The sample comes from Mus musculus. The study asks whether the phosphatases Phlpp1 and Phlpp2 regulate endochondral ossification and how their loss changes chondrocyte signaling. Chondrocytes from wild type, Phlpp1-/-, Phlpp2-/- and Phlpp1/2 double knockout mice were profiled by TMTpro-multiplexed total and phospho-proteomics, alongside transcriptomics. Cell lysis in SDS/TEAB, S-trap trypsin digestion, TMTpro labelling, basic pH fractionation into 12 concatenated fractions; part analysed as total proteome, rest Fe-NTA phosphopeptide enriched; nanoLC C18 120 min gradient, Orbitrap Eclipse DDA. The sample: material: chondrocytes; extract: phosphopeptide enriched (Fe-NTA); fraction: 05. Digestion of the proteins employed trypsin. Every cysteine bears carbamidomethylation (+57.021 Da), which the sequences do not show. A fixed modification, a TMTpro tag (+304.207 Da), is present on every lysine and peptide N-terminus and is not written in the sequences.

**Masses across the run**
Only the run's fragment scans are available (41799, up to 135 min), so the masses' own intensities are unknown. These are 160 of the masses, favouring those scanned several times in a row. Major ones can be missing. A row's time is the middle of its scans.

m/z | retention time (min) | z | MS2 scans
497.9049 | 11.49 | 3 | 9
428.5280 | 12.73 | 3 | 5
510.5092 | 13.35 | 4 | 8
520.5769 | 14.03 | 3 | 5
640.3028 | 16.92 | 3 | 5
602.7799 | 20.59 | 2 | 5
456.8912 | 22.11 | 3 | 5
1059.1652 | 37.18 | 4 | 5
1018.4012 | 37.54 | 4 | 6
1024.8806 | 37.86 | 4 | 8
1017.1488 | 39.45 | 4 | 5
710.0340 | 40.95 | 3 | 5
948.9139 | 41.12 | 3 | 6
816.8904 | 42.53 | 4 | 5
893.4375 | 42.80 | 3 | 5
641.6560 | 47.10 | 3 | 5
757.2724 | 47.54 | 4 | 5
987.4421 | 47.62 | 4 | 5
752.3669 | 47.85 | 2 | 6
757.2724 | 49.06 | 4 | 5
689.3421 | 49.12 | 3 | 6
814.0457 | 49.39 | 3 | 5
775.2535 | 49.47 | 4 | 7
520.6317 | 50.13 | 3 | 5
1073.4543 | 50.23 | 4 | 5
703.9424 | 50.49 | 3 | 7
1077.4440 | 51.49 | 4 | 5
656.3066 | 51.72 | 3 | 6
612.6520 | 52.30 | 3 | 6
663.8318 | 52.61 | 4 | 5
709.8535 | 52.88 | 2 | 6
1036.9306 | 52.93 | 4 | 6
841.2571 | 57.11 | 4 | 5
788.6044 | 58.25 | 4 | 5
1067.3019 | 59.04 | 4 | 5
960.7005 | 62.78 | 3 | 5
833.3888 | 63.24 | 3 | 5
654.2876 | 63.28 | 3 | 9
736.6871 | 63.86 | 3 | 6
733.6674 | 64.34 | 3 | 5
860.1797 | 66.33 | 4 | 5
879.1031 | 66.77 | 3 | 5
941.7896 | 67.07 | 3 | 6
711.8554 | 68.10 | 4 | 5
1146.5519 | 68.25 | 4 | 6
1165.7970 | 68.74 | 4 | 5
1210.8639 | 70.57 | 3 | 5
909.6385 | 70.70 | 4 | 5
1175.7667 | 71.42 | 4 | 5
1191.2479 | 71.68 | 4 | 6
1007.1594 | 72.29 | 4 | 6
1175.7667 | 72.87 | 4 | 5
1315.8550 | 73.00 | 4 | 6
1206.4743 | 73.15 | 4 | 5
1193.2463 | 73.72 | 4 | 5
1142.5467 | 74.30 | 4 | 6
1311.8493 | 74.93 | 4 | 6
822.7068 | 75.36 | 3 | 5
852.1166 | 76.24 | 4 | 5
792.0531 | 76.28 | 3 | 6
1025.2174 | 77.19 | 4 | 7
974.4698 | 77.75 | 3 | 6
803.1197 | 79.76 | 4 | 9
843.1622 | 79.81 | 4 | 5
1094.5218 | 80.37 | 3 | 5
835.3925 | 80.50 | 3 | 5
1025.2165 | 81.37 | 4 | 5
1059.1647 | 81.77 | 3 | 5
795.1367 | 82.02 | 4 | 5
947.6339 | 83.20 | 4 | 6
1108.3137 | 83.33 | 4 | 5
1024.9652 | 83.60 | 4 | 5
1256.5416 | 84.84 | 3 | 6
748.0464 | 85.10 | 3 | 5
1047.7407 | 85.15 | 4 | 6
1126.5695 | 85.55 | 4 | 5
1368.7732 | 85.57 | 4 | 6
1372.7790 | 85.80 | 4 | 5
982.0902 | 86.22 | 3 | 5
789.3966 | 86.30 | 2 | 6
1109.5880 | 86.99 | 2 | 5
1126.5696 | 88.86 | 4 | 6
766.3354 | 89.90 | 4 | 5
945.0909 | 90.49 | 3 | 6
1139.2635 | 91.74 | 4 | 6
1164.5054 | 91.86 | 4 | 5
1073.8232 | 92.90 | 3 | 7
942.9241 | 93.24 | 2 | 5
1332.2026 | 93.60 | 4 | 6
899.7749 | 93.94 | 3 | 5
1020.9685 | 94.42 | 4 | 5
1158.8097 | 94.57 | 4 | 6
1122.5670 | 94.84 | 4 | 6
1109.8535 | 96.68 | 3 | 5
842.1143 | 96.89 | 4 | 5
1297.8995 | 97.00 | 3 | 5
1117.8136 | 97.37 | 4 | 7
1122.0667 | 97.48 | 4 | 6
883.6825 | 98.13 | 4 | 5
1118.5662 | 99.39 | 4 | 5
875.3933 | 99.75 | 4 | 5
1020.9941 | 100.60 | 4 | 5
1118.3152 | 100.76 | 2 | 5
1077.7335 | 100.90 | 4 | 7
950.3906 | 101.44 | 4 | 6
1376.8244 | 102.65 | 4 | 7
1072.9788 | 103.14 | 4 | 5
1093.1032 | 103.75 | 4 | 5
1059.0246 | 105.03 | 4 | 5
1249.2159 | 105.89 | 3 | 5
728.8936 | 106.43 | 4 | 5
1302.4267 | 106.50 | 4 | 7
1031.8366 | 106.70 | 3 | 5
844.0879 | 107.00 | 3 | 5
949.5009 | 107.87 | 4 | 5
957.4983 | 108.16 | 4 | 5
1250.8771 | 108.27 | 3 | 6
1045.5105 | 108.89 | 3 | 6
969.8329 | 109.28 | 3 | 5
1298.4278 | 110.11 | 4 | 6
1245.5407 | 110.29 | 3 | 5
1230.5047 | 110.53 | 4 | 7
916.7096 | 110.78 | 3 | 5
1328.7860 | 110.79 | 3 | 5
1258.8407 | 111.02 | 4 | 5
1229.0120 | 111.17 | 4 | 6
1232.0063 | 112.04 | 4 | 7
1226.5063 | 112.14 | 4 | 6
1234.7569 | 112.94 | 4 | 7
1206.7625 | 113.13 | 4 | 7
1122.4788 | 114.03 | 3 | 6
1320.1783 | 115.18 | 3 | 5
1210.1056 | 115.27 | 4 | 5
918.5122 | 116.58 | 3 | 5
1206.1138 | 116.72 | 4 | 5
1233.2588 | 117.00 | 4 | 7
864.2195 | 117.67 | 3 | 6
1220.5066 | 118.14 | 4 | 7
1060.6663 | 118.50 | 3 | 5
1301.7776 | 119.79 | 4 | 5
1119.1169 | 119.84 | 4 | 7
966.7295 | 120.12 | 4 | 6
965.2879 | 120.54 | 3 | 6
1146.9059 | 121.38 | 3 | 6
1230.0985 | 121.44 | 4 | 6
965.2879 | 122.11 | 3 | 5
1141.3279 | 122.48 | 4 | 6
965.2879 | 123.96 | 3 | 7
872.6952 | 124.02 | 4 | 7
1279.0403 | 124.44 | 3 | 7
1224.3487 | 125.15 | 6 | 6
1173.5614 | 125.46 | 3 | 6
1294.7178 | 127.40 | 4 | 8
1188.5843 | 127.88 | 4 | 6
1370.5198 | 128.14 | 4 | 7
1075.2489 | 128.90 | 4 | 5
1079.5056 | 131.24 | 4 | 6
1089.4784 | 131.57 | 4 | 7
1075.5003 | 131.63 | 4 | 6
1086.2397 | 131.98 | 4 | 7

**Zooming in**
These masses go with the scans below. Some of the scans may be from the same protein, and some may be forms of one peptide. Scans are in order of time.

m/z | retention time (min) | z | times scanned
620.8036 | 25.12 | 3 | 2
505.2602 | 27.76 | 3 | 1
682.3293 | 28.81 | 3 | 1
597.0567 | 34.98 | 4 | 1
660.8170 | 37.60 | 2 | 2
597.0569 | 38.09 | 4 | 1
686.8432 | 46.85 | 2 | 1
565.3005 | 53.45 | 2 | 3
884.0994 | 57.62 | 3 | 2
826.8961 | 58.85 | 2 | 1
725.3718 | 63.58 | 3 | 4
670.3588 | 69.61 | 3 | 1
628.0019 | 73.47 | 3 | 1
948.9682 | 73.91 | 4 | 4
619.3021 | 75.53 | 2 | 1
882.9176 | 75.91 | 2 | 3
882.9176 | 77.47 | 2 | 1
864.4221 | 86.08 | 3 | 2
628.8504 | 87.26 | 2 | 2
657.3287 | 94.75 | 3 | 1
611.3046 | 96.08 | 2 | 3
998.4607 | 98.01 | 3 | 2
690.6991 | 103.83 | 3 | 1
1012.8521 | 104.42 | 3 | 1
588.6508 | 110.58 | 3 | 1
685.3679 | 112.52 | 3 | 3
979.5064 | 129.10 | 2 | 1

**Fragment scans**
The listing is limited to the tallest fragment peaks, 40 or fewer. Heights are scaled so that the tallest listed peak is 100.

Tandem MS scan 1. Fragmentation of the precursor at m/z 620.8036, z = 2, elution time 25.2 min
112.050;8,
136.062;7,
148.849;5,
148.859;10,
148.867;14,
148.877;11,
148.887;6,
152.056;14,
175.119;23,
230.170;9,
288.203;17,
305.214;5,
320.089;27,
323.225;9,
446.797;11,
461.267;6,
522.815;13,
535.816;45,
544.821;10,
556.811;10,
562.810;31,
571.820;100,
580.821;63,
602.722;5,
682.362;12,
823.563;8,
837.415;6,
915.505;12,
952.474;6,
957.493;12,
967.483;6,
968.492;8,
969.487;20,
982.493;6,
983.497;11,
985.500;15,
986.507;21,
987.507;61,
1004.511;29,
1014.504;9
Proposed sequence: S(+79.97)SHQELR [toss-up]; or SS(+79.97)HQELR [long shot]
Positional isomers that this scan does not fully resolve.
Protein: Rho guanine nucleotide exchange factor 17 (Arhgef17, Q80U35)
Annotation under the best match: 175.12 = y1, 288.20 = y2, 305.21 = cleaved tag, 461.27 = b2-H3PO4, 571.82 = prec-H3PO4++, 682.36 = y5

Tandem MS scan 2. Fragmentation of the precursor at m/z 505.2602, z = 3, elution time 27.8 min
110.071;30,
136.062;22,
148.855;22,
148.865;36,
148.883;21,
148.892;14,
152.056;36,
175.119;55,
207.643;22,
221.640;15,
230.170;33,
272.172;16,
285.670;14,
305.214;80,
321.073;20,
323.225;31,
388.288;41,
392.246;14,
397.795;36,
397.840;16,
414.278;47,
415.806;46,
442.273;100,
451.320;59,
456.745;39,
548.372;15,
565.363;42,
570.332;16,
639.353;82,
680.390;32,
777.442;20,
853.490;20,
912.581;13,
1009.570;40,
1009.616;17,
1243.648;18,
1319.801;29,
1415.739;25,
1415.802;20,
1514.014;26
Proposed sequence: HQS(+79.97)PDNK [near certain]
Protein: Zinc finger protein 367 (Znf367, Q0VDT2)
Annotation: 110.07 = immonium H, 221.64 = b1++, 285.67 = b2++, 305.21 = cleaved tag, 414.28 = a1, 442.27 = b1, 451.32 = y1, 565.36 = y2, 570.33 = b2, 639.35 = b3-H3PO4, 680.39 = y3, 777.44 = y4

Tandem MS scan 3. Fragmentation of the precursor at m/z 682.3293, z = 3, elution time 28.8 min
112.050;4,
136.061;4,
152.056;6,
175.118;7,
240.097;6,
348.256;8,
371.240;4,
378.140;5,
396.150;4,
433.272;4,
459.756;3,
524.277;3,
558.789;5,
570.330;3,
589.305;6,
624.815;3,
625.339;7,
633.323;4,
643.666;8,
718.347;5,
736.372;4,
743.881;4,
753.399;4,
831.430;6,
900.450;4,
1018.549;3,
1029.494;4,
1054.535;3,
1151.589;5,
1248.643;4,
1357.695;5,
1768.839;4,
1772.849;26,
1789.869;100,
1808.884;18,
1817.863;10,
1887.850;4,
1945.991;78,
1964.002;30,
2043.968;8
Proposed sequence: QNQSRES(+79.97)LEQAQSR [very likely]
Protein: Rap guanine nucleotide exchange factor 2 (Rapgef2, Q8CHG7)
Annotation: 175.12 = y1, 433.27 = b1, 459.76 = b5++, 524.28 = b6++, 558.79 = b7-H3PO4++, 589.31 = y5, 718.35 = y6, 743.88 = b10-H3PO4++, 831.43 = y7, 900.45 = y8-H3PO4, 1029.49 = y9-H3PO4

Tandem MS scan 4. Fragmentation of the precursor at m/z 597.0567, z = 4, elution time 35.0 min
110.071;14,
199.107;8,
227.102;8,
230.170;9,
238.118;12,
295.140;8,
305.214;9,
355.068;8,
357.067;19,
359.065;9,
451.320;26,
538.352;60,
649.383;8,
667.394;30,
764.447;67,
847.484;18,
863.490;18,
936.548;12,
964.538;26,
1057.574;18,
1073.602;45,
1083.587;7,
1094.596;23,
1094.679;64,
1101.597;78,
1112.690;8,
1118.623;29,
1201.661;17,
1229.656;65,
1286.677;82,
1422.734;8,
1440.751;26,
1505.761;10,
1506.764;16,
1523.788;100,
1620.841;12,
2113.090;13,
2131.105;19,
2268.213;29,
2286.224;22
Proposed sequence: RVSSETHQGPGT(+79.97)PESK [near certain]
Protein: Nuclear mitotic apparatus protein 1 (Numa1, E9Q7G0)
Annotation: 110.07 = immonium H, 199.11 = internal PE-CO, 227.10 = internal PE, 305.21 = cleaved tag, 451.32 = y1, 538.35 = y2, 649.38 = y3-H2O, 667.39 = y3, 764.45 = y4, 847.48 = y5-H3PO4, 863.49 = b5, 936.55 = a6, 964.54 = b6, 1073.60 = a7, 1083.59 = b7-H2O, 1101.60 = b7, 1201.66 = a8, 1229.66 = b8, 1286.68 = b9, 1422.73 = b11-H2O, 1440.75 = b11, 1523.79 = b12-H3PO4, 1620.84 = b13-H3PO4

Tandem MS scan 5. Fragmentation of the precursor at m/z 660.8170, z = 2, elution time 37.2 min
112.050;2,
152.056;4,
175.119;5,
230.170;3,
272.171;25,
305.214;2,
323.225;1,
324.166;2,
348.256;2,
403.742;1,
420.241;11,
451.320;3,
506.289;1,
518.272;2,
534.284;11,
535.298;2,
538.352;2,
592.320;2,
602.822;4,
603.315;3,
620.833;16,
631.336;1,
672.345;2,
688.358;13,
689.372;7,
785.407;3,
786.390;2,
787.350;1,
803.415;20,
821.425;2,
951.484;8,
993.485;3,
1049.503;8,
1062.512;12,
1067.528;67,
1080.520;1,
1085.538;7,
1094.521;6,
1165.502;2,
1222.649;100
Proposed sequence: DNPGPPS(+79.97)PR [near certain]
Protein: TRIO and F-actin-binding protein (Triobp, Q99KW3)
Annotation: 175.12 = y1, 272.17 = y2, 305.21 = cleaved tag, 420.24 = b1, 506.29 = a2, 534.28 = b2, 535.30 = y5-H3PO4, 592.32 = y6-H3PO4, 631.34 = b3, 688.36 = b4, 689.37 = y7-H3PO4, 785.41 = b5, 787.35 = y7, 803.42 = y8-H3PO4, 951.48 = b7-H3PO4

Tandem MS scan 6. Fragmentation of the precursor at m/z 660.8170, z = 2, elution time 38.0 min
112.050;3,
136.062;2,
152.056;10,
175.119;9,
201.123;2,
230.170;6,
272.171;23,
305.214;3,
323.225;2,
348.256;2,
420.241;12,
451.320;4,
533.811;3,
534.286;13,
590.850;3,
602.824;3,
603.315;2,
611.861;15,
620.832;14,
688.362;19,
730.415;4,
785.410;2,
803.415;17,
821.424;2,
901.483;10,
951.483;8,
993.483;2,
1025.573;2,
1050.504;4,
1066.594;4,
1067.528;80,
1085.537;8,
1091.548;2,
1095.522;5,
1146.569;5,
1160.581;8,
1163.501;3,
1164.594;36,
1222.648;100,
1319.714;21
The same precursor as scan 5. Shared peaks include that scan's b1, b2, b4, b5, y1 and y2.
Proposed sequence: DNPGPPS(+79.97)PR [near certain]
Protein: TRIO and F-actin-binding protein (Triobp, Q99KW3)
Annotation: 175.12 = y1, 272.17 = y2, 305.21 = cleaved tag, 420.24 = b1, 534.29 = b2, 688.36 = b4, 785.41 = b5, 803.42 = y8-H3PO4, 951.48 = b7-H3PO4

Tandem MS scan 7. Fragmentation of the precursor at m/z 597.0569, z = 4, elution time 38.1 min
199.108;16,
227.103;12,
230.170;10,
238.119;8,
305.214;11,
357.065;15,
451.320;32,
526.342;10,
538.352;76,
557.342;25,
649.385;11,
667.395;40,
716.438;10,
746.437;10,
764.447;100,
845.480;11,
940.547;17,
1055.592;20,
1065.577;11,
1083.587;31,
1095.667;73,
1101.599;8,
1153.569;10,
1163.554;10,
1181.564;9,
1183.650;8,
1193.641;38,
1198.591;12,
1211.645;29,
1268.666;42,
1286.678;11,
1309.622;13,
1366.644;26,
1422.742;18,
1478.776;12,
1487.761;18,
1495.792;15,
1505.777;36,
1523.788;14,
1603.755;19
Proposed sequence: RVSS(+79.97)ETHQGPGTPESK [toss-up]; or RVS(+79.97)SETHQGPGTPESK [long shot]; or RVSSET(+79.97)HQGPGTPESK [long shot]
Positional isomers that this scan does not fully resolve.
Protein: Nuclear mitotic apparatus protein 1 (Numa1, E9Q7G0)
Annotation under the best match: 199.11 = internal TP, 227.10 = internal PE, 305.21 = cleaved tag, 451.32 = y1, 538.35 = y2, 649.39 = y3-H2O, 667.40 = y3, 716.44 = b4-H3PO4, 746.44 = y4-H2O, 764.45 = y4, 845.48 = b5-H3PO4, 1083.59 = b7-H3PO4, 1153.57 = a7, 1163.55 = b7-H2O, 1181.56 = b7, 1211.65 = b8-H3PO4, 1268.67 = b9-H3PO4, 1309.62 = b8, 1366.64 = b9, 1422.74 = b11-H3PO4, 1523.79 = b12-H3PO4, 1603.76 = b12-H2O

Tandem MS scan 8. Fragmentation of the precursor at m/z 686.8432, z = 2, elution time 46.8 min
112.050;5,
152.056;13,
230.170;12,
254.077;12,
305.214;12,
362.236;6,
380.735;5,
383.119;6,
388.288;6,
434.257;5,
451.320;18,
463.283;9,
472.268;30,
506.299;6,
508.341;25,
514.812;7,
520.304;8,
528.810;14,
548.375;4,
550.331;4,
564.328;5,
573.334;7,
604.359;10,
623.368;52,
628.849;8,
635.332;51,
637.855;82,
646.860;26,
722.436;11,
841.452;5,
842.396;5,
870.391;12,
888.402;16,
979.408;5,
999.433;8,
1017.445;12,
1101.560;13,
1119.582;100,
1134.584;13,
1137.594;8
Proposed sequence: EAVRNS(+79.97)LAE [near certain]
Protein: TRIO and F-actin-binding protein (Triobp, Q99KW3)
Annotation: 305.21 = cleaved tag, 380.74 = b4++, 434.26 = b1, 472.27 = b6-H3PO4++, 528.81 = b7-H3PO4++, 564.33 = b8-H3PO4++, 604.36 = b3, 637.86 = prec-H3PO4++, 841.45 = y8-H3PO4

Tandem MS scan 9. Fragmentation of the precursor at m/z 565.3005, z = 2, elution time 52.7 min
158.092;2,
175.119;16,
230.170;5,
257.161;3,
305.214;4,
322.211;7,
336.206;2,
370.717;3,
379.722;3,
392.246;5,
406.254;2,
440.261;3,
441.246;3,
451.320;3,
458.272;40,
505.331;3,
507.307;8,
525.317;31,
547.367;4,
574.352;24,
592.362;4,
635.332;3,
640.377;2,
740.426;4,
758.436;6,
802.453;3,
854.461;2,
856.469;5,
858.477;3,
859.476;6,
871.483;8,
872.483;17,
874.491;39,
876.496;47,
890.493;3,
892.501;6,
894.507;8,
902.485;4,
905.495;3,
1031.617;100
Proposed sequence: SLS(+79.97)PSVR [near certain]
Protein: Rho guanine nucleotide exchange factor 17 (Arhgef17, Q80U35) (or a close relative)
Annotation: 158.09 = y1-NH3, 175.12 = y1, 257.16 = y2-NH3, 305.21 = cleaved tag, 392.25 = b1, 440.26 = y4-H2O, 441.25 = y4-NH3, 458.27 = y4, 505.33 = b2, 574.35 = b3-H3PO4, 640.38 = y6-H3PO4, 758.44 = b5-H3PO4

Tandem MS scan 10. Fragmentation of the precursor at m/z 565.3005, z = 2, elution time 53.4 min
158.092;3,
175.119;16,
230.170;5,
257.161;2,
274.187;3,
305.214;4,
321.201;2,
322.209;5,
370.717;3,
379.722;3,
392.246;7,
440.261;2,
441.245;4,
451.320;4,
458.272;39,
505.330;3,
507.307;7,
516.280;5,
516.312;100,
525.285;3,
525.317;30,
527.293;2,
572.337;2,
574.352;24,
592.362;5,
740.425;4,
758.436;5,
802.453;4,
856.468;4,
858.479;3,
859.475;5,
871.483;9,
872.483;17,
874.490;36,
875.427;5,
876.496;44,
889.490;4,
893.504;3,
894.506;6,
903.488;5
Same precursor as scan 9. The peaks in common include that scan's b1, b2, y1 and y4.
Proposed sequence: SLS(+79.97)PSVR [near certain]
Protein: Rho guanine nucleotide exchange factor 17 (Arhgef17, Q80U35) (or a close relative)
Annotation: 158.09 = y1-NH3, 175.12 = y1, 257.16 = y2-NH3, 274.19 = y2, 305.21 = cleaved tag, 392.25 = b1, 440.26 = y4-H2O, 441.25 = y4-NH3, 458.27 = y4, 505.33 = b2, 516.31 = prec-H3PO4++, 527.29 = y5-H3PO4, 574.35 = b3-H3PO4, 758.44 = b5-H3PO4

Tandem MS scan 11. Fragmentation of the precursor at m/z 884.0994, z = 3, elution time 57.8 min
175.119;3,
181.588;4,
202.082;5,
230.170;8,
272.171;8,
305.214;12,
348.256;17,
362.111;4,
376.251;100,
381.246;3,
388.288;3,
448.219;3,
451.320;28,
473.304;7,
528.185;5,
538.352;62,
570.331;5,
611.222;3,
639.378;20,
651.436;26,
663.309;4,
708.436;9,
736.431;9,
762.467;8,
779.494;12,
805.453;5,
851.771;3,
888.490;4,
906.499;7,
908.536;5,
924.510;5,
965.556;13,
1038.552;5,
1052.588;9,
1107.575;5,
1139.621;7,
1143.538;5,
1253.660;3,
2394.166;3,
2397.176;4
Proposed sequence: APPS(+79.97)PSTNSSSNSSGEQLSK [very likely]
Protein: RNA-binding motif, single-stranded-interacting protein 3 (Rbms3, Q8BWL5)
Annotation: 202.08 = internal NS, 305.21 = cleaved tag, 348.26 = a1, 362.11 = internal PPS(+79.97), 376.25 = b1, 381.25 = y4-H2O++, 451.32 = y1, 473.30 = b2, 538.35 = y2, 639.38 = b4-H3PO4, 651.44 = y3, 736.43 = b5-H3PO4, 762.47 = y4-NH3, 779.49 = y4, 908.54 = y5, 924.51 = b7-H3PO4, 965.56 = y6, 1038.55 = b8-H3PO4, 1052.59 = y7, 1139.62 = y8, 1253.66 = y9

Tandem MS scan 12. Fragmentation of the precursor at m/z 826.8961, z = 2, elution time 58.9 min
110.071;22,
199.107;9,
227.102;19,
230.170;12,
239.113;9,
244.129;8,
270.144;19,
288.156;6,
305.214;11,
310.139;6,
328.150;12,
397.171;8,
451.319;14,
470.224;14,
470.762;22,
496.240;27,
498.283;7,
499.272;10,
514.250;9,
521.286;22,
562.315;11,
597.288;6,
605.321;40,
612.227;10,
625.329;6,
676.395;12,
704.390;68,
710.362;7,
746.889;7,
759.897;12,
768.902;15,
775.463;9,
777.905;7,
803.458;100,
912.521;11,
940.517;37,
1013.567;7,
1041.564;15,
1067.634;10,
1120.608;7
Proposed sequence: NGEVVHTPETS(+79.97)V [likely]; or NGEVVHTPET(+79.97)SV [long shot]
Positional isomers that this scan does not fully resolve.
Protein: Monocarboxylate transporter 4 (Slc16a3, P57787)
Annotation under the best match: 110.07 = immonium H, 199.11 = internal TP, 227.10 = internal PE, 239.11 = internal HT, 288.16 = y3-H3PO4, 305.21 = cleaved tag, 310.14 = internal TPE-H2O, 328.15 = internal TPE, 470.76 = b6++, 514.25 = y5-H3PO4, 521.29 = b7++, 605.32 = b3, 612.23 = y5, 625.33 = b9-H2O++, 676.40 = a4, 704.39 = b4, 775.46 = a5, 777.91 = prec-H3PO4++, 803.46 = b5, 912.52 = a6, 940.52 = b6, 1013.57 = a7, 1041.56 = b7, 1120.61 = b8-H2O

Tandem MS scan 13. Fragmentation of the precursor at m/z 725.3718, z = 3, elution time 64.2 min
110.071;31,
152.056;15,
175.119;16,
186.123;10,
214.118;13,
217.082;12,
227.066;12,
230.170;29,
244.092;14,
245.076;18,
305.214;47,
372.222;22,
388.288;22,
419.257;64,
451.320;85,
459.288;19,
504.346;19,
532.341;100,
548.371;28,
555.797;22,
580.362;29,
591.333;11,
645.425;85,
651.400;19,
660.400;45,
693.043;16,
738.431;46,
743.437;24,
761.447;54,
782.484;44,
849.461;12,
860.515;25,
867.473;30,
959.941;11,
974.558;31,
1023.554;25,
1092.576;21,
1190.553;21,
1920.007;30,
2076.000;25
Proposed sequence: NIIHGS(+79.97)DSVESAEK [likely]; or NIIHGSDS(+79.97)VESAEK [long shot]
Positional isomers that this scan does not fully resolve.
Protein: Nucleoside diphosphate kinase B (Nme2, Q01768)
Annotation under the best match: 110.07 = immonium H, 217.08 = internal ES, 305.21 = cleaved tag, 419.26 = b1, 451.32 = y1, 504.35 = a2, 532.34 = b2, 555.80 = b8-H3PO4++, 580.36 = y2, 645.43 = b3, 651.40 = y3, 738.43 = y4, 782.48 = b4, 849.46 = y5-H2O, 867.47 = y5, 1023.55 = b7-H3PO4, 1190.55 = b8-H2O

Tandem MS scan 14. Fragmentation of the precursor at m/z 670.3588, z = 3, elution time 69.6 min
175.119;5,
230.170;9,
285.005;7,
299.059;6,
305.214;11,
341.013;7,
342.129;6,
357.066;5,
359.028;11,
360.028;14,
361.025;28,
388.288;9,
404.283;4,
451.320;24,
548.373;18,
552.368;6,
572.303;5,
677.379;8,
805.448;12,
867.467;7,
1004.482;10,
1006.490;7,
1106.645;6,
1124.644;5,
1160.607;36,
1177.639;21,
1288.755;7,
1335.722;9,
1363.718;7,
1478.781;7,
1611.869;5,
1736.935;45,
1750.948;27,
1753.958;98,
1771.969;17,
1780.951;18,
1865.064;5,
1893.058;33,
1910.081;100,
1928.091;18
Proposed sequence: RTQDRFS(+79.97)WPK [very likely]
Protein: AHNAK nucleoprotein 2 (Ahnak2, A0A7N9VR94)
Annotation: 305.21 = cleaved tag, 451.32 = y1, 548.37 = y2, 805.45 = b4, 1106.65 = y6-H3PO4, 1177.64 = b7-H3PO4, 1363.72 = b8-H3PO4

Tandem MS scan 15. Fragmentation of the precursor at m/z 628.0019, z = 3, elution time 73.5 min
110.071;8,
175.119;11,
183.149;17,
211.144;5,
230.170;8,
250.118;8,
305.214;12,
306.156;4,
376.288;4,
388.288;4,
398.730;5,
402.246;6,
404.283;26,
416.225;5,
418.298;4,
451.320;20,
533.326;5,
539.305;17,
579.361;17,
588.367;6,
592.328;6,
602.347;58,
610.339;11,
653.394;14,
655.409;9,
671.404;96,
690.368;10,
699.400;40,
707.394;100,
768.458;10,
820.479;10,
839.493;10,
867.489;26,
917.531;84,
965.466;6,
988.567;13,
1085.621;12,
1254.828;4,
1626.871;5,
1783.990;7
Proposed sequence: VES(+79.97)PPAPLPAHLNR [near certain]
Protein: Disintegrin and metalloproteinase domain-containing protein 19 (Adam19, O35674)
Annotation: 110.07 = immonium H, 175.12 = y1, 183.15 = internal PL-CO, 211.14 = internal PL, 305.21 = cleaved tag, 306.16 = internal PAH, 376.29 = a1, 402.25 = y3, 404.28 = b1, 533.33 = b2, 539.31 = y4, 602.35 = b3-H3PO4, 610.34 = y5, 690.37 = y6-NH3, 699.40 = b4-H3PO4, 707.39 = y6, 820.48 = y7, 867.49 = b6-H3PO4, 917.53 = y8, 965.47 = b6, 988.57 = y9, 1085.62 = y10

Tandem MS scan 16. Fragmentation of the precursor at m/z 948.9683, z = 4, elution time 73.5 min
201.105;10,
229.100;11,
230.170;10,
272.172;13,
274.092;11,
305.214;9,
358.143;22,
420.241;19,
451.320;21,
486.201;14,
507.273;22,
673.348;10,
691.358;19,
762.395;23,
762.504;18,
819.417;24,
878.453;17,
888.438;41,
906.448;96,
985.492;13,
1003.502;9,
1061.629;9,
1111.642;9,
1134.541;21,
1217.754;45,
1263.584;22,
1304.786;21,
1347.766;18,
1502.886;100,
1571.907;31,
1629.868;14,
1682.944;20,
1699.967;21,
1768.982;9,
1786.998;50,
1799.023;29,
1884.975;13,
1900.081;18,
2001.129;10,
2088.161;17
Proposed sequence: DSPSAGSPMEQSESTLSQS(+79.97)PTSPTTRPTLK [very likely]
Protein: Rho guanine nucleotide exchange factor 17 (Arhgef17, Q80U35)
Annotation: 201.11 = internal PM-CO, 229.10 = internal PM, 305.21 = cleaved tag, 358.14 = internal PME, 420.24 = b1, 451.32 = y1, 486.20 = internal PMEQ, 507.27 = b2, 673.35 = b4-H2O, 691.36 = b4, 762.40 = b5, 762.50 = y4, 819.42 = b6, 878.45 = a7, 888.44 = b7-H2O, 906.45 = b7, 985.49 = b8-H2O, 1003.50 = b8, 1134.54 = b9, 1217.75 = y8, 1263.58 = b10, 1304.79 = y9, 1502.89 = y11, 1571.91 = y12-H3PO4, 1699.97 = y13-H3PO4, 1787.00 = y14-H3PO4, 1884.98 = y14, 1900.08 = y15-H3PO4, 2001.13 = y16-H3PO4, 2088.16 = y17-H3PO4

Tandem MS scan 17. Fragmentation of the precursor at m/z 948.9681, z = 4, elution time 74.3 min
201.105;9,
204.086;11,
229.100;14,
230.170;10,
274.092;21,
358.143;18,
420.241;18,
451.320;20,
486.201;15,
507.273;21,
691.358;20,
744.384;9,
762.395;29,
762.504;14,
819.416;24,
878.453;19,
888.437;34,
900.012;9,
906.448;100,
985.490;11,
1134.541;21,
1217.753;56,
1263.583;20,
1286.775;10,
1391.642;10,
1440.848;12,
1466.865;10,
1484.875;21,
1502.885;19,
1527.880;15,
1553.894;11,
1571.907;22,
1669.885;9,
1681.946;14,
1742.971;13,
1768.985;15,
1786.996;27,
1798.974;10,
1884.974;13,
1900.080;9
The same precursor as scan 16. A modification may sit on another residue here, which would move the fragments between the two sites. Shared peaks include scan 16's b6, b7, b9, b10, y1, y4, y8 and y14.
Proposed sequence: DSPSAGSPMEQSESTLSQSPTS(+79.97)PTTRPTLK [likely]; or DSPSAGSPMEQSESTLSQS(+79.97)PTSPTTRPTLK [long shot]
Positional isomers that this scan does not fully resolve.
Protein: Rho guanine nucleotide exchange factor 17 (Arhgef17, Q80U35)
Annotation under the best match: 201.11 = internal PM-CO, 229.10 = internal PM, 358.14 = internal PME, 420.24 = b1, 451.32 = y1, 486.20 = internal PMEQ, 507.27 = b2, 691.36 = b4, 744.38 = b5-H2O, 762.40 = b5, 762.50 = y4, 819.42 = b6, 878.45 = a7, 888.44 = b7-H2O, 906.45 = b7, 985.49 = b8-H2O, 1134.54 = b9, 1217.75 = y8, 1263.58 = b10, 1286.78 = y9-H3PO4, 1391.64 = b11, 1484.88 = y11-H3PO4, 1571.91 = y12-H3PO4, 1669.89 = y12, 1787.00 = y14-H3PO4, 1884.97 = y14, 1900.08 = y15-H3PO4

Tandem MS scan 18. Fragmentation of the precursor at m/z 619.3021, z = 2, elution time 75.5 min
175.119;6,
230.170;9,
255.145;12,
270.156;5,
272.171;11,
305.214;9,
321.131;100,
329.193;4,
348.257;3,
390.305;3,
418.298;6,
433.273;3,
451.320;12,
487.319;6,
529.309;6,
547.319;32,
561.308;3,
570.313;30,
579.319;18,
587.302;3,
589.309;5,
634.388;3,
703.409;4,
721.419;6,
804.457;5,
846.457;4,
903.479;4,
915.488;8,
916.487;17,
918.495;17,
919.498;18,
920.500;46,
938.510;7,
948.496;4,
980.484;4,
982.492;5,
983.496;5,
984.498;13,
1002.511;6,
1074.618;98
Proposed sequence: LS(+79.97)FSM(+15.99)PR [likely]; or LSFS(+79.97)M(+15.99)PR [long shot]
Positional isomers that this scan does not fully resolve.
Protein: AHNAK nucleoprotein 2 (Ahnak2, A0A7N9VR94)
Annotation under the best match: 175.12 = y1, 255.15 = y2-NH3, 272.17 = y2, 305.21 = cleaved tag, 390.31 = a1, 418.30 = b1, 487.32 = b2-H3PO4, 570.31 = prec-H3PO4++, 587.30 = prec-CH4SO++, 589.31 = y5-CH4SO, 634.39 = b3-H3PO4, 721.42 = b4-H3PO4

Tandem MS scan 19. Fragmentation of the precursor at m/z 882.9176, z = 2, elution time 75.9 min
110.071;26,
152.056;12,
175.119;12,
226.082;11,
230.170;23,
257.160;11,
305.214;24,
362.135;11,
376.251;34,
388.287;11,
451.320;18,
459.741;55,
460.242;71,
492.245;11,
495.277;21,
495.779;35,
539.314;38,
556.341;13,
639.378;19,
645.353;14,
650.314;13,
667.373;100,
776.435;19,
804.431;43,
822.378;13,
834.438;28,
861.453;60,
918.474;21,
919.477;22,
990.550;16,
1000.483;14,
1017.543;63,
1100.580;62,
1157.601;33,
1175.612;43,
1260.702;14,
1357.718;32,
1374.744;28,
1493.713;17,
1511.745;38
Proposed sequence: AYQHGGVTGLS(+79.97)QY [near certain]
Protein: Regulator of nonsense transcripts 1 (Upf1, Q9EPU0)
Annotation: 110.07 = immonium H, 305.21 = cleaved tag, 376.25 = b1, 459.74 = b6++, 492.25 = y4-H3PO4, 539.31 = b2, 639.38 = a3, 650.31 = y6-H3PO4, 667.37 = b3, 776.44 = a4, 804.43 = b4, 861.45 = b5, 918.47 = b6, 919.48 = b6 M+1, 1000.48 = y10-H3PO4, 1017.54 = b7, 1100.58 = b8-H2O, 1157.60 = b9-H2O, 1175.61 = b9, 1357.72 = b11-H3PO4

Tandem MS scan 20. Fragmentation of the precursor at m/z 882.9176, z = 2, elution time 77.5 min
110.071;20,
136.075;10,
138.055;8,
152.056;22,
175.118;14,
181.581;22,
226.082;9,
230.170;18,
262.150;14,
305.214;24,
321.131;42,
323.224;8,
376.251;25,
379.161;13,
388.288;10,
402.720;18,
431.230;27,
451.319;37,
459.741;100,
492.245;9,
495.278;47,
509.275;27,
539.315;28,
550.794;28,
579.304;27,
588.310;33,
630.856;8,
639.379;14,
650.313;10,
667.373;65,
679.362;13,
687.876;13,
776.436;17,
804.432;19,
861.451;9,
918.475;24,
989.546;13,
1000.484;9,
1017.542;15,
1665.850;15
Same precursor as scan 19, but 2 min later. Shared peaks include scan 19's b1, b2, b3, b4, b5, b6, b6++ and b7.
Proposed sequence: AYQHGGVTGLS(+79.97)QY [very likely]; or AYQHGGVT(+79.97)GLSQY [long shot]
Positional isomers that this scan does not fully resolve.
Protein: Regulator of nonsense transcripts 1 (Upf1, Q9EPU0)
Annotation under the best match: 110.07 = immonium H, 136.08 = immonium Y, 305.21 = cleaved tag, 376.25 = b1, 379.16 = y3-H3PO4, 459.74 = b6++, 492.25 = y4-H3PO4, 509.28 = b7++, 539.32 = b2, 550.79 = b8-H2O++, 579.30 = b9-H2O++, 588.31 = b9++, 639.38 = a3, 650.31 = y6-H3PO4, 667.37 = b3, 679.36 = b11-H3PO4++, 776.44 = a4, 804.43 = b4, 861.45 = b5, 918.48 = b6, 989.55 = a7, 1000.48 = y10-H3PO4, 1017.54 = b7

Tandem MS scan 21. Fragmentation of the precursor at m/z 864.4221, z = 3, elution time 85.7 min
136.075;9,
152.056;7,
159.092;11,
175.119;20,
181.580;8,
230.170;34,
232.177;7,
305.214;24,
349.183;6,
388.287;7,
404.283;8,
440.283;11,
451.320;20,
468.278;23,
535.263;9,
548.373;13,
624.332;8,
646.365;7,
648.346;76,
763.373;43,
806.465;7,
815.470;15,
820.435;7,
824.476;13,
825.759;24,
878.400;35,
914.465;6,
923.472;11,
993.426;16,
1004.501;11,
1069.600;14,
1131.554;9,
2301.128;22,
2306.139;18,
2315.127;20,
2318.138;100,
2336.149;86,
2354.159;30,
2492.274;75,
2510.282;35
Proposed sequence: YSS(+79.97)TETLKDDDLWSSR [toss-up]; or YS(+79.97)STETLKDDDLWSSR [toss-up]; or YSST(+79.97)ETLKDDDLWSSR [long shot]
Positional isomers that this scan does not fully resolve.
Protein: Rho guanine nucleotide exchange factor 17 (Arhgef17, Q80U35)
Annotation under the best match: 136.08 = immonium Y, 159.09 = immonium W, 175.12 = y1, 305.21 = cleaved tag, 349.18 = y3, 440.28 = a1, 468.28 = b1, 535.26 = y4, 624.33 = b3-H3PO4, 648.35 = y5, 763.37 = y6, 820.44 = y11++, 878.40 = y7, 923.47 = b11-H3PO4++, 993.43 = y8

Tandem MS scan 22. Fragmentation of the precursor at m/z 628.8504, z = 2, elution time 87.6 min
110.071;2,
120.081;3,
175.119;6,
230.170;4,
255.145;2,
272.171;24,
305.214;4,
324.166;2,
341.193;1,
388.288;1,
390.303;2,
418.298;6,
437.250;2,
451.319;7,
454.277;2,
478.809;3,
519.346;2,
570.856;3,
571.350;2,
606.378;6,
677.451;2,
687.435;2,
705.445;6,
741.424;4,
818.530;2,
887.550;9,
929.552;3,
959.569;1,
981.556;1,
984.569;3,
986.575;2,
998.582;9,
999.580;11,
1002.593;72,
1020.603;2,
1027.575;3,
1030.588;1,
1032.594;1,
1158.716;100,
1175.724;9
Proposed sequence: LTSVLS(+79.97)PR [near certain]
Protein: Rho guanine nucleotide exchange factor 17 (Arhgef17, Q80U35)
Annotation: 175.12 = y1, 255.15 = y2-NH3, 272.17 = y2, 305.21 = cleaved tag, 341.19 = y3-H3PO4, 390.30 = a1, 418.30 = b1, 454.28 = y4-H3PO4, 519.35 = b2, 606.38 = b3, 677.45 = a4, 687.44 = b4-H2O, 705.45 = b4, 741.42 = y7-H3PO4, 818.53 = b5, 887.55 = b6-H3PO4

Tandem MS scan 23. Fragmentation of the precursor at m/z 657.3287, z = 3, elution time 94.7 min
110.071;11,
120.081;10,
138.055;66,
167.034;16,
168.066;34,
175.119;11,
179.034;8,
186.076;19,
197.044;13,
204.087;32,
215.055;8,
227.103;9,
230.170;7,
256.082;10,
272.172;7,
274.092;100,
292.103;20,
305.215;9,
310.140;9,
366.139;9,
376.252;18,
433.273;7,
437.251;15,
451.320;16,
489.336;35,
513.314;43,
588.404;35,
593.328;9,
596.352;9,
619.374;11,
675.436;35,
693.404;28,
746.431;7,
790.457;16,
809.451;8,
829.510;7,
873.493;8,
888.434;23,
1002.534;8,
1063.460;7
Proposed sequence: ALVSPET(+79.97)PPT(+79.97)PGALR [near certain]
Protein: Rho guanine nucleotide exchange factor 17 (Arhgef17, Q80U35)
Annotation: 175.12 = y1, 305.22 = cleaved tag, 376.25 = b1, 489.34 = b2, 513.31 = y5, 588.40 = b3, 596.35 = y6-H3PO4, 675.44 = b4, 693.40 = y7-H3PO4, 790.46 = y8-H3PO4, 888.43 = y8

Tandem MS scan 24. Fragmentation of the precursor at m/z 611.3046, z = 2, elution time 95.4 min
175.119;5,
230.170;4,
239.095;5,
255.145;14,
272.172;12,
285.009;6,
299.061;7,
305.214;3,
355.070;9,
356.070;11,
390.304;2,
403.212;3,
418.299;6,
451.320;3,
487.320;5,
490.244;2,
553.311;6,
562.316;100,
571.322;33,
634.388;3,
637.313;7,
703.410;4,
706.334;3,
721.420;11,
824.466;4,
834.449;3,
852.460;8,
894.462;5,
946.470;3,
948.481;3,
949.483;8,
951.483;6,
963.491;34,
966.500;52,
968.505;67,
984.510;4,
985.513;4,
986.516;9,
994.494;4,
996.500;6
Proposed sequence: LS(+79.97)FSMPR [near certain]
Protein: AHNAK nucleoprotein 2 (Ahnak2, A0A7N9VR94)
Annotation: 175.12 = y1, 255.15 = y2-NH3, 272.17 = y2, 305.21 = cleaved tag, 390.30 = a1, 403.21 = y3, 418.30 = b1, 487.32 = b2-H3PO4, 490.24 = y4, 562.32 = prec-H3PO4++, 634.39 = b3-H3PO4, 637.31 = y5, 706.33 = y6-H3PO4, 721.42 = b4-H3PO4, 852.46 = b5-H3PO4

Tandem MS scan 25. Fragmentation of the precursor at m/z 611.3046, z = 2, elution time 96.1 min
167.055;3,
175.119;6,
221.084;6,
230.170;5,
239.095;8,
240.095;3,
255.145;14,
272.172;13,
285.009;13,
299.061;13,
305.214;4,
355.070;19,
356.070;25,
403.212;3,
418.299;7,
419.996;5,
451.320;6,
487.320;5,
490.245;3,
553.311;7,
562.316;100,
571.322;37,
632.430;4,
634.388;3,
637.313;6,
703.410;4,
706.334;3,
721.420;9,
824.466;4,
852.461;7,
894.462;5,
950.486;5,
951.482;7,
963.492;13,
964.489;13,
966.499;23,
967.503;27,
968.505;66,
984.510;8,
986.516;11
Same precursor as scan 24. Shared peaks include scan 24's b1, y1, y2, y3, y4 and y5.
Proposed sequence: LS(+79.97)FSMPR [near certain]
Protein: AHNAK nucleoprotein 2 (Ahnak2, A0A7N9VR94)
Annotation: 175.12 = y1, 255.15 = y2-NH3, 272.17 = y2, 305.21 = cleaved tag, 403.21 = y3, 418.30 = b1, 487.32 = b2-H3PO4, 490.25 = y4, 562.32 = prec-H3PO4++, 634.39 = b3-H3PO4, 637.31 = y5, 706.33 = y6-H3PO4, 721.42 = b4-H3PO4, 852.46 = b5-H3PO4

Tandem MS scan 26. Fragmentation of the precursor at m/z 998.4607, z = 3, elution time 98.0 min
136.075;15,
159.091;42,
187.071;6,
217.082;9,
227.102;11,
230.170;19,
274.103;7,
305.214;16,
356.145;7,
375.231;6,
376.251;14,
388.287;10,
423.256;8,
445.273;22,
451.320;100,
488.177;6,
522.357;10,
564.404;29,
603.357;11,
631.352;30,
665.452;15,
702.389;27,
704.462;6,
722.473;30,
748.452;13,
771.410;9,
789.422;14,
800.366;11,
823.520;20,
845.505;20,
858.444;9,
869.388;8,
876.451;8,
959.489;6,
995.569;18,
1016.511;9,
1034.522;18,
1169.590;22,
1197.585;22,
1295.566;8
Proposed sequence: AS(+79.97)WASSTGYWGEDSEGDTGTIK [near certain]
Protein: Rap guanine nucleotide exchange factor 2 (Rapgef2, Q8CHG7)
Annotation: 136.08 = immonium Y, 159.09 = immonium W, 187.07 = internal GE, 217.08 = internal SE, 274.10 = internal SEG, 305.21 = cleaved tag, 376.25 = b1, 445.27 = b2-H3PO4, 451.32 = y1, 488.18 = internal WGED, 564.40 = y2, 631.35 = b3-H3PO4, 665.45 = y3, 702.39 = b4-H3PO4, 704.46 = y4-H2O, 722.47 = y4, 789.42 = b5-H3PO4, 800.37 = b4, 823.52 = y5, 869.39 = b5-H2O, 876.45 = b6-H3PO4, 995.57 = y7, 1034.52 = b8-H3PO4, 1197.59 = b9-H3PO4, 1295.57 = b9

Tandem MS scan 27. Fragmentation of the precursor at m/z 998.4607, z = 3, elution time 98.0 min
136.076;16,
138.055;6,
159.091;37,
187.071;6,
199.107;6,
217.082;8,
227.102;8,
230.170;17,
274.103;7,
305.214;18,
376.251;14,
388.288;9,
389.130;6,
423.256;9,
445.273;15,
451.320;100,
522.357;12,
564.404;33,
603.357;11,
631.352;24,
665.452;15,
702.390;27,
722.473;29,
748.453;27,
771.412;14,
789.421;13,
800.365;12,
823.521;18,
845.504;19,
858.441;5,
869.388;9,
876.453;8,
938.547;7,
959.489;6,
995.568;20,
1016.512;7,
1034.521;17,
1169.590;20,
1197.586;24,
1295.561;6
The same precursor as scan 26 and at about the same time. Recurring here: that scan's b4, b9, y1, y2, y3, y4, y5 and y7.
Proposed sequence: AS(+79.97)WASSTGYWGEDSEGDTGTIK [near certain]
Protein: Rap guanine nucleotide exchange factor 2 (Rapgef2, Q8CHG7)
Annotation: 136.08 = immonium Y, 159.09 = immonium W, 187.07 = internal GE, 217.08 = internal SE, 274.10 = internal SEG, 305.21 = cleaved tag, 376.25 = b1, 389.13 = internal GEDS, 445.27 = b2-H3PO4, 451.32 = y1, 564.40 = y2, 631.35 = b3-H3PO4, 665.45 = y3, 702.39 = b4-H3PO4, 722.47 = y4, 789.42 = b5-H3PO4, 800.37 = b4, 823.52 = y5, 869.39 = b5-H2O, 876.45 = b6-H3PO4, 938.55 = y6, 995.57 = y7, 1034.52 = b8-H3PO4, 1197.59 = b9-H3PO4, 1295.56 = b9

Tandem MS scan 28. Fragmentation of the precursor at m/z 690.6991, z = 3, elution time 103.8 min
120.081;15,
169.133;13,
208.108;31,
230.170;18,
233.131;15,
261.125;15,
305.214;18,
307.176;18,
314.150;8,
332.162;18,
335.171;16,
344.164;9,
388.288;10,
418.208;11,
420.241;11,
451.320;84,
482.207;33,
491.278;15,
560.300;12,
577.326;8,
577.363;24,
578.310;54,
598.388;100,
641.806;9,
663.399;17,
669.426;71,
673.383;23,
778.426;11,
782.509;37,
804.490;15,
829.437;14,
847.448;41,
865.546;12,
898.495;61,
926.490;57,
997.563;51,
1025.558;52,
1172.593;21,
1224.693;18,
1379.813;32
Proposed sequence: DASLSS(+79.97)PVM(+15.99)LAFK [near certain]
Protein: Translin-associated protein X (Tsnax, Q9QZE7)
Annotation: 120.08 = immonium F, 233.13 = internal M(+15.99)L-CO, 261.13 = internal M(+15.99)L, 305.21 = cleaved tag, 332.16 = internal M(+15.99)LA, 344.16 = internal PVM(+15.99), 420.24 = b1, 451.32 = y1, 491.28 = b2, 560.30 = b3-H2O, 578.31 = b3, 598.39 = y2, 669.43 = y3, 673.38 = b4-H2O, 778.43 = b5, 782.51 = y4, 847.45 = b6-H3PO4, 865.55 = y5-CH4SO

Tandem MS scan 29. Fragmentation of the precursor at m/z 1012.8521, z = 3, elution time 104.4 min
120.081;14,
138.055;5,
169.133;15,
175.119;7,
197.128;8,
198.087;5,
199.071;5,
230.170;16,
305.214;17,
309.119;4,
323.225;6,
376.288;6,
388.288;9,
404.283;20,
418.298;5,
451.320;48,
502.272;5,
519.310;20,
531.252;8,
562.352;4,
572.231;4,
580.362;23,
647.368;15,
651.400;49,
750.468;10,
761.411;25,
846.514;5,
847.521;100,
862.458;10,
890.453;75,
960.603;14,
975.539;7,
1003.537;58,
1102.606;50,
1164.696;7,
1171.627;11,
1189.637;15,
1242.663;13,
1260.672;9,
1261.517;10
Proposed sequence: VDQNELVSASES(+79.97)QTGFLPVAEK [toss-up]; or VDQNELVSAS(+79.97)ESQTGFLPVAEK [long shot]; or VDQNELVSASESQT(+79.97)GFLPVAEK [long shot]
Positional isomers that this scan does not fully resolve.
Protein: High affinity cationic amino acid transporter 1 (Slc7a1, Q09143)
Annotation under the best match: 120.08 = immonium F, 169.13 = internal PV-CO, 197.13 = internal PV, 305.21 = cleaved tag, 376.29 = a1, 404.28 = b1, 451.32 = y1, 519.31 = b2, 562.35 = y2-H2O, 580.36 = y2, 647.37 = b3, 651.40 = y3, 750.47 = y4, 761.41 = b4, 847.52 = y5, 862.46 = a5, 890.45 = b5, 960.60 = y6, 975.54 = a6, 1003.54 = b6, 1102.61 = b7, 1164.70 = y8, 1171.63 = b8-H2O, 1189.64 = b8, 1242.66 = b9-H2O, 1260.67 = b9

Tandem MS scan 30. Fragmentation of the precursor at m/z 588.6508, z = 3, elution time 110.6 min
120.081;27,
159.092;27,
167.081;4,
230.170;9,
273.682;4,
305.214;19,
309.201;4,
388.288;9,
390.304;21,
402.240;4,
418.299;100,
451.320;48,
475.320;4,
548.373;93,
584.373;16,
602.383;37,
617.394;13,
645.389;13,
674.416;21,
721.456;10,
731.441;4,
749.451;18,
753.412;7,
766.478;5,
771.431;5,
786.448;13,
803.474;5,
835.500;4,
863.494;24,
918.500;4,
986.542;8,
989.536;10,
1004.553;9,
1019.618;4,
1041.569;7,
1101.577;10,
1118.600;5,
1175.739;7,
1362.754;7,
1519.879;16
Proposed sequence: LPSFNWS(+79.97)PK [near certain]
Protein: AHNAK nucleoprotein 2 (Ahnak2, A0A7N9VR94)
Annotation: 120.08 = immonium F, 159.09 = immonium W, 305.21 = cleaved tag, 309.20 = y3-H3PO4++, 390.30 = a1, 402.24 = y4-H3PO4++, 418.30 = b1, 451.32 = y1, 548.37 = y2, 584.37 = b3-H2O, 602.38 = b3, 617.39 = y3-H3PO4, 721.46 = a4, 731.44 = b4-H2O, 749.45 = b4, 803.47 = y4-H3PO4, 835.50 = a5, 863.49 = b5, 1118.60 = b7-H3PO4

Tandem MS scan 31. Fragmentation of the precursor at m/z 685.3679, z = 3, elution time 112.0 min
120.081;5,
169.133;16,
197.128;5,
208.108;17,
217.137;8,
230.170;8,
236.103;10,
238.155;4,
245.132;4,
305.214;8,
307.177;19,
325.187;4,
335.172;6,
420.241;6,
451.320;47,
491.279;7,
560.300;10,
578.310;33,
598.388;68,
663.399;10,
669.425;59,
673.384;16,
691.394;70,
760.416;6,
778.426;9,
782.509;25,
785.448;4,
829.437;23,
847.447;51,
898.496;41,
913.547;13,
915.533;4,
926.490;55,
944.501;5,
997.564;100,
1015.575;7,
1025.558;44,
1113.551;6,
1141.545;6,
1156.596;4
Relative to scan 28, the neutral mass is about 15.99 Da lighter. Recurring here: that scan's b1, b2, b3, b5, y1, y2, y3 and y4.
Proposed sequence: DASLSS(+79.97)PVMLAFK [near certain]
Protein: Translin-associated protein X (Tsnax, Q9QZE7)
Annotation: 120.08 = immonium F, 169.13 = internal PV-CO, 197.13 = internal PV, 217.14 = internal ML-CO, 245.13 = internal ML, 305.21 = cleaved tag, 420.24 = b1, 451.32 = y1, 491.28 = b2, 560.30 = b3-H2O, 578.31 = b3, 598.39 = y2, 663.40 = a4, 669.43 = y3, 673.38 = b4-H2O, 691.39 = b4, 760.42 = b5-H2O, 778.43 = b5, 782.51 = y4, 847.45 = b6-H3PO4, 913.55 = y5, 944.50 = b7-H3PO4, 1113.55 = a8, 1141.55 = b8

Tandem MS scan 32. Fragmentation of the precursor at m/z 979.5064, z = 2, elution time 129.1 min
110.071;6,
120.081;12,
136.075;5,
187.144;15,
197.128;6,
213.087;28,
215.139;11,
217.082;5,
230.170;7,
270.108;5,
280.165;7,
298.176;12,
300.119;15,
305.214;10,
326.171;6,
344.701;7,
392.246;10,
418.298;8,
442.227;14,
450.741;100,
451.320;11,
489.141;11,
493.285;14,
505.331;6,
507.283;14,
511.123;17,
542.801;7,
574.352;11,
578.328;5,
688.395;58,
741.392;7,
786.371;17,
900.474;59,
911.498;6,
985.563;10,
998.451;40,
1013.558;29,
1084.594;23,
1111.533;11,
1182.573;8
Proposed sequence: SLS(+79.97)NPDIASETLTLL [near certain]
Protein: Rho guanine nucleotide exchange factor 17 (Arhgef17, Q80U35)
Annotation: 187.14 = internal TL-CO, 197.13 = internal TL-H2O, 213.09 = internal PD, 215.14 = internal TL, 217.08 = internal SE, 305.21 = cleaved tag, 326.17 = internal PDI, 392.25 = b1, 505.33 = b2, 574.35 = b3-H3PO4, 688.40 = b4-H3PO4, 786.37 = b4, 900.47 = b6-H3PO4, 998.45 = b6, 1013.56 = b7-H3PO4, 1084.59 = b8-H3PO4, 1111.53 = b7, 1182.57 = b8

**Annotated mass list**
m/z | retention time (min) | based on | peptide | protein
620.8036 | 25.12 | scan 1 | S(+79.97)SHQELR (site uncertain) | Arhgef17
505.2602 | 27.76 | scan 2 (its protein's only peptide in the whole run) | HQS(+79.97)PDNK | Znf367 (rests on one peptide)
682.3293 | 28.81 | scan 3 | QNQSRES(+79.97)LEQAQSR | Rapgef2
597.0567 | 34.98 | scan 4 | RVSSETHQGPGT(+79.97)PESK | Numa1
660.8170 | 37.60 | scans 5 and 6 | DNPGPPS(+79.97)PR | Triobp
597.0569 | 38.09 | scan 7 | RVSS(+79.97)ETHQGPGTPESK (site uncertain) | Numa1
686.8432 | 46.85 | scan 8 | EAVRNS(+79.97)LAE | Triobp
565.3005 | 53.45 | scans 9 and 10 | SLS(+79.97)PSVR | Arhgef17 (or a close relative)
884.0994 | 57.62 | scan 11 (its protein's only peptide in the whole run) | APPS(+79.97)PSTNSSSNSSGEQLSK | Rbms3 (rests on one peptide)
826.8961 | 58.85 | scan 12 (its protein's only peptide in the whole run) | NGEVVHTPETS(+79.97)V (site uncertain) | Slc16a3 (rests on one peptide)
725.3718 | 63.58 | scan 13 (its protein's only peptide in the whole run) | NIIHGS(+79.97)DSVESAEK (site uncertain) | Nme2 (rests on one peptide)
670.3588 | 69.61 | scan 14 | RTQDRFS(+79.97)WPK | Ahnak2
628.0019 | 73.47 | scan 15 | VES(+79.97)PPAPLPAHLNR | Adam19
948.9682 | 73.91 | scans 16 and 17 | DSPSAGSPMEQSESTLSQS(+79.97)PTSPTTRPTLK | Arhgef17
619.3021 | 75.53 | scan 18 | LS(+79.97)FSM(+15.99)PR (site uncertain) | Ahnak2
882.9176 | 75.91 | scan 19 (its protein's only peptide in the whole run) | AYQHGGVTGLS(+79.97)QY | Upf1 (rests on one peptide)
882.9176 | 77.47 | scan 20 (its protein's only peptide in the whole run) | AYQHGGVTGLS(+79.97)QY (site uncertain) | Upf1 (rests on one peptide)
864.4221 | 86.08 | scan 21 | YSS(+79.97)TETLKDDDLWSSR (site uncertain) | Arhgef17
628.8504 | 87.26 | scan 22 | LTSVLS(+79.97)PR | Arhgef17
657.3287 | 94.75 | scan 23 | ALVSPET(+79.97)PPT(+79.97)PGALR | Arhgef17
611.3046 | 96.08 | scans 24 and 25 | LS(+79.97)FSMPR | Ahnak2
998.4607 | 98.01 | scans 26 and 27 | AS(+79.97)WASSTGYWGEDSEGDTGTIK | Rapgef2
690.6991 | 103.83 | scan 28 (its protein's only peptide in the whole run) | DASLSS(+79.97)PVM(+15.99)LAFK | Tsnax (rests on one peptide)
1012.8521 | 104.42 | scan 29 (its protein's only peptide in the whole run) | VDQNELVSASES(+79.97)QTGFLPVAEK (site uncertain) | Slc7a1 (rests on one peptide)
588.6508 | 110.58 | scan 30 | LPSFNWS(+79.97)PK | Ahnak2
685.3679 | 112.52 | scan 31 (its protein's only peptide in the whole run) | DASLSS(+79.97)PVMLAFK | Tsnax (rests on one peptide)
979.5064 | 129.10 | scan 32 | SLS(+79.97)NPDIASETLTLL | Arhgef17

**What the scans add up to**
- Scans 1, 9, 10, 16, 17, 21, 22, 23 and 32: 7 peptides of Rho guanine nucleotide exchange factor 17 (Arhgef17, Q80U35). These scans cover residues 77-83, 387-402, 456-470, 498-527, 686-700, 901-908 and 921-927 of its 2057 residues. 1 of the peptides could also come from a close relative.
- Scans 3, 26 and 27: 2 peptides of Rap guanine nucleotide exchange factor 2 (Rapgef2, Q8CHG7). These scans cover residues 1309-1344 of its 1496 residues.
- Scans 5, 6 and 8: 2 peptides of TRIO and F-actin-binding protein (Triobp, Q99KW3). These scans cover residues 549-557 and 2006-2014 of its 2014 residues.
- Scans 14, 18, 24, 25 and 30: 3 peptides of AHNAK nucleoprotein 2 (Ahnak2, A0A7N9VR94). These scans cover residues 246-255, 2700-2708 and 2765-2771 of its 3501 residues.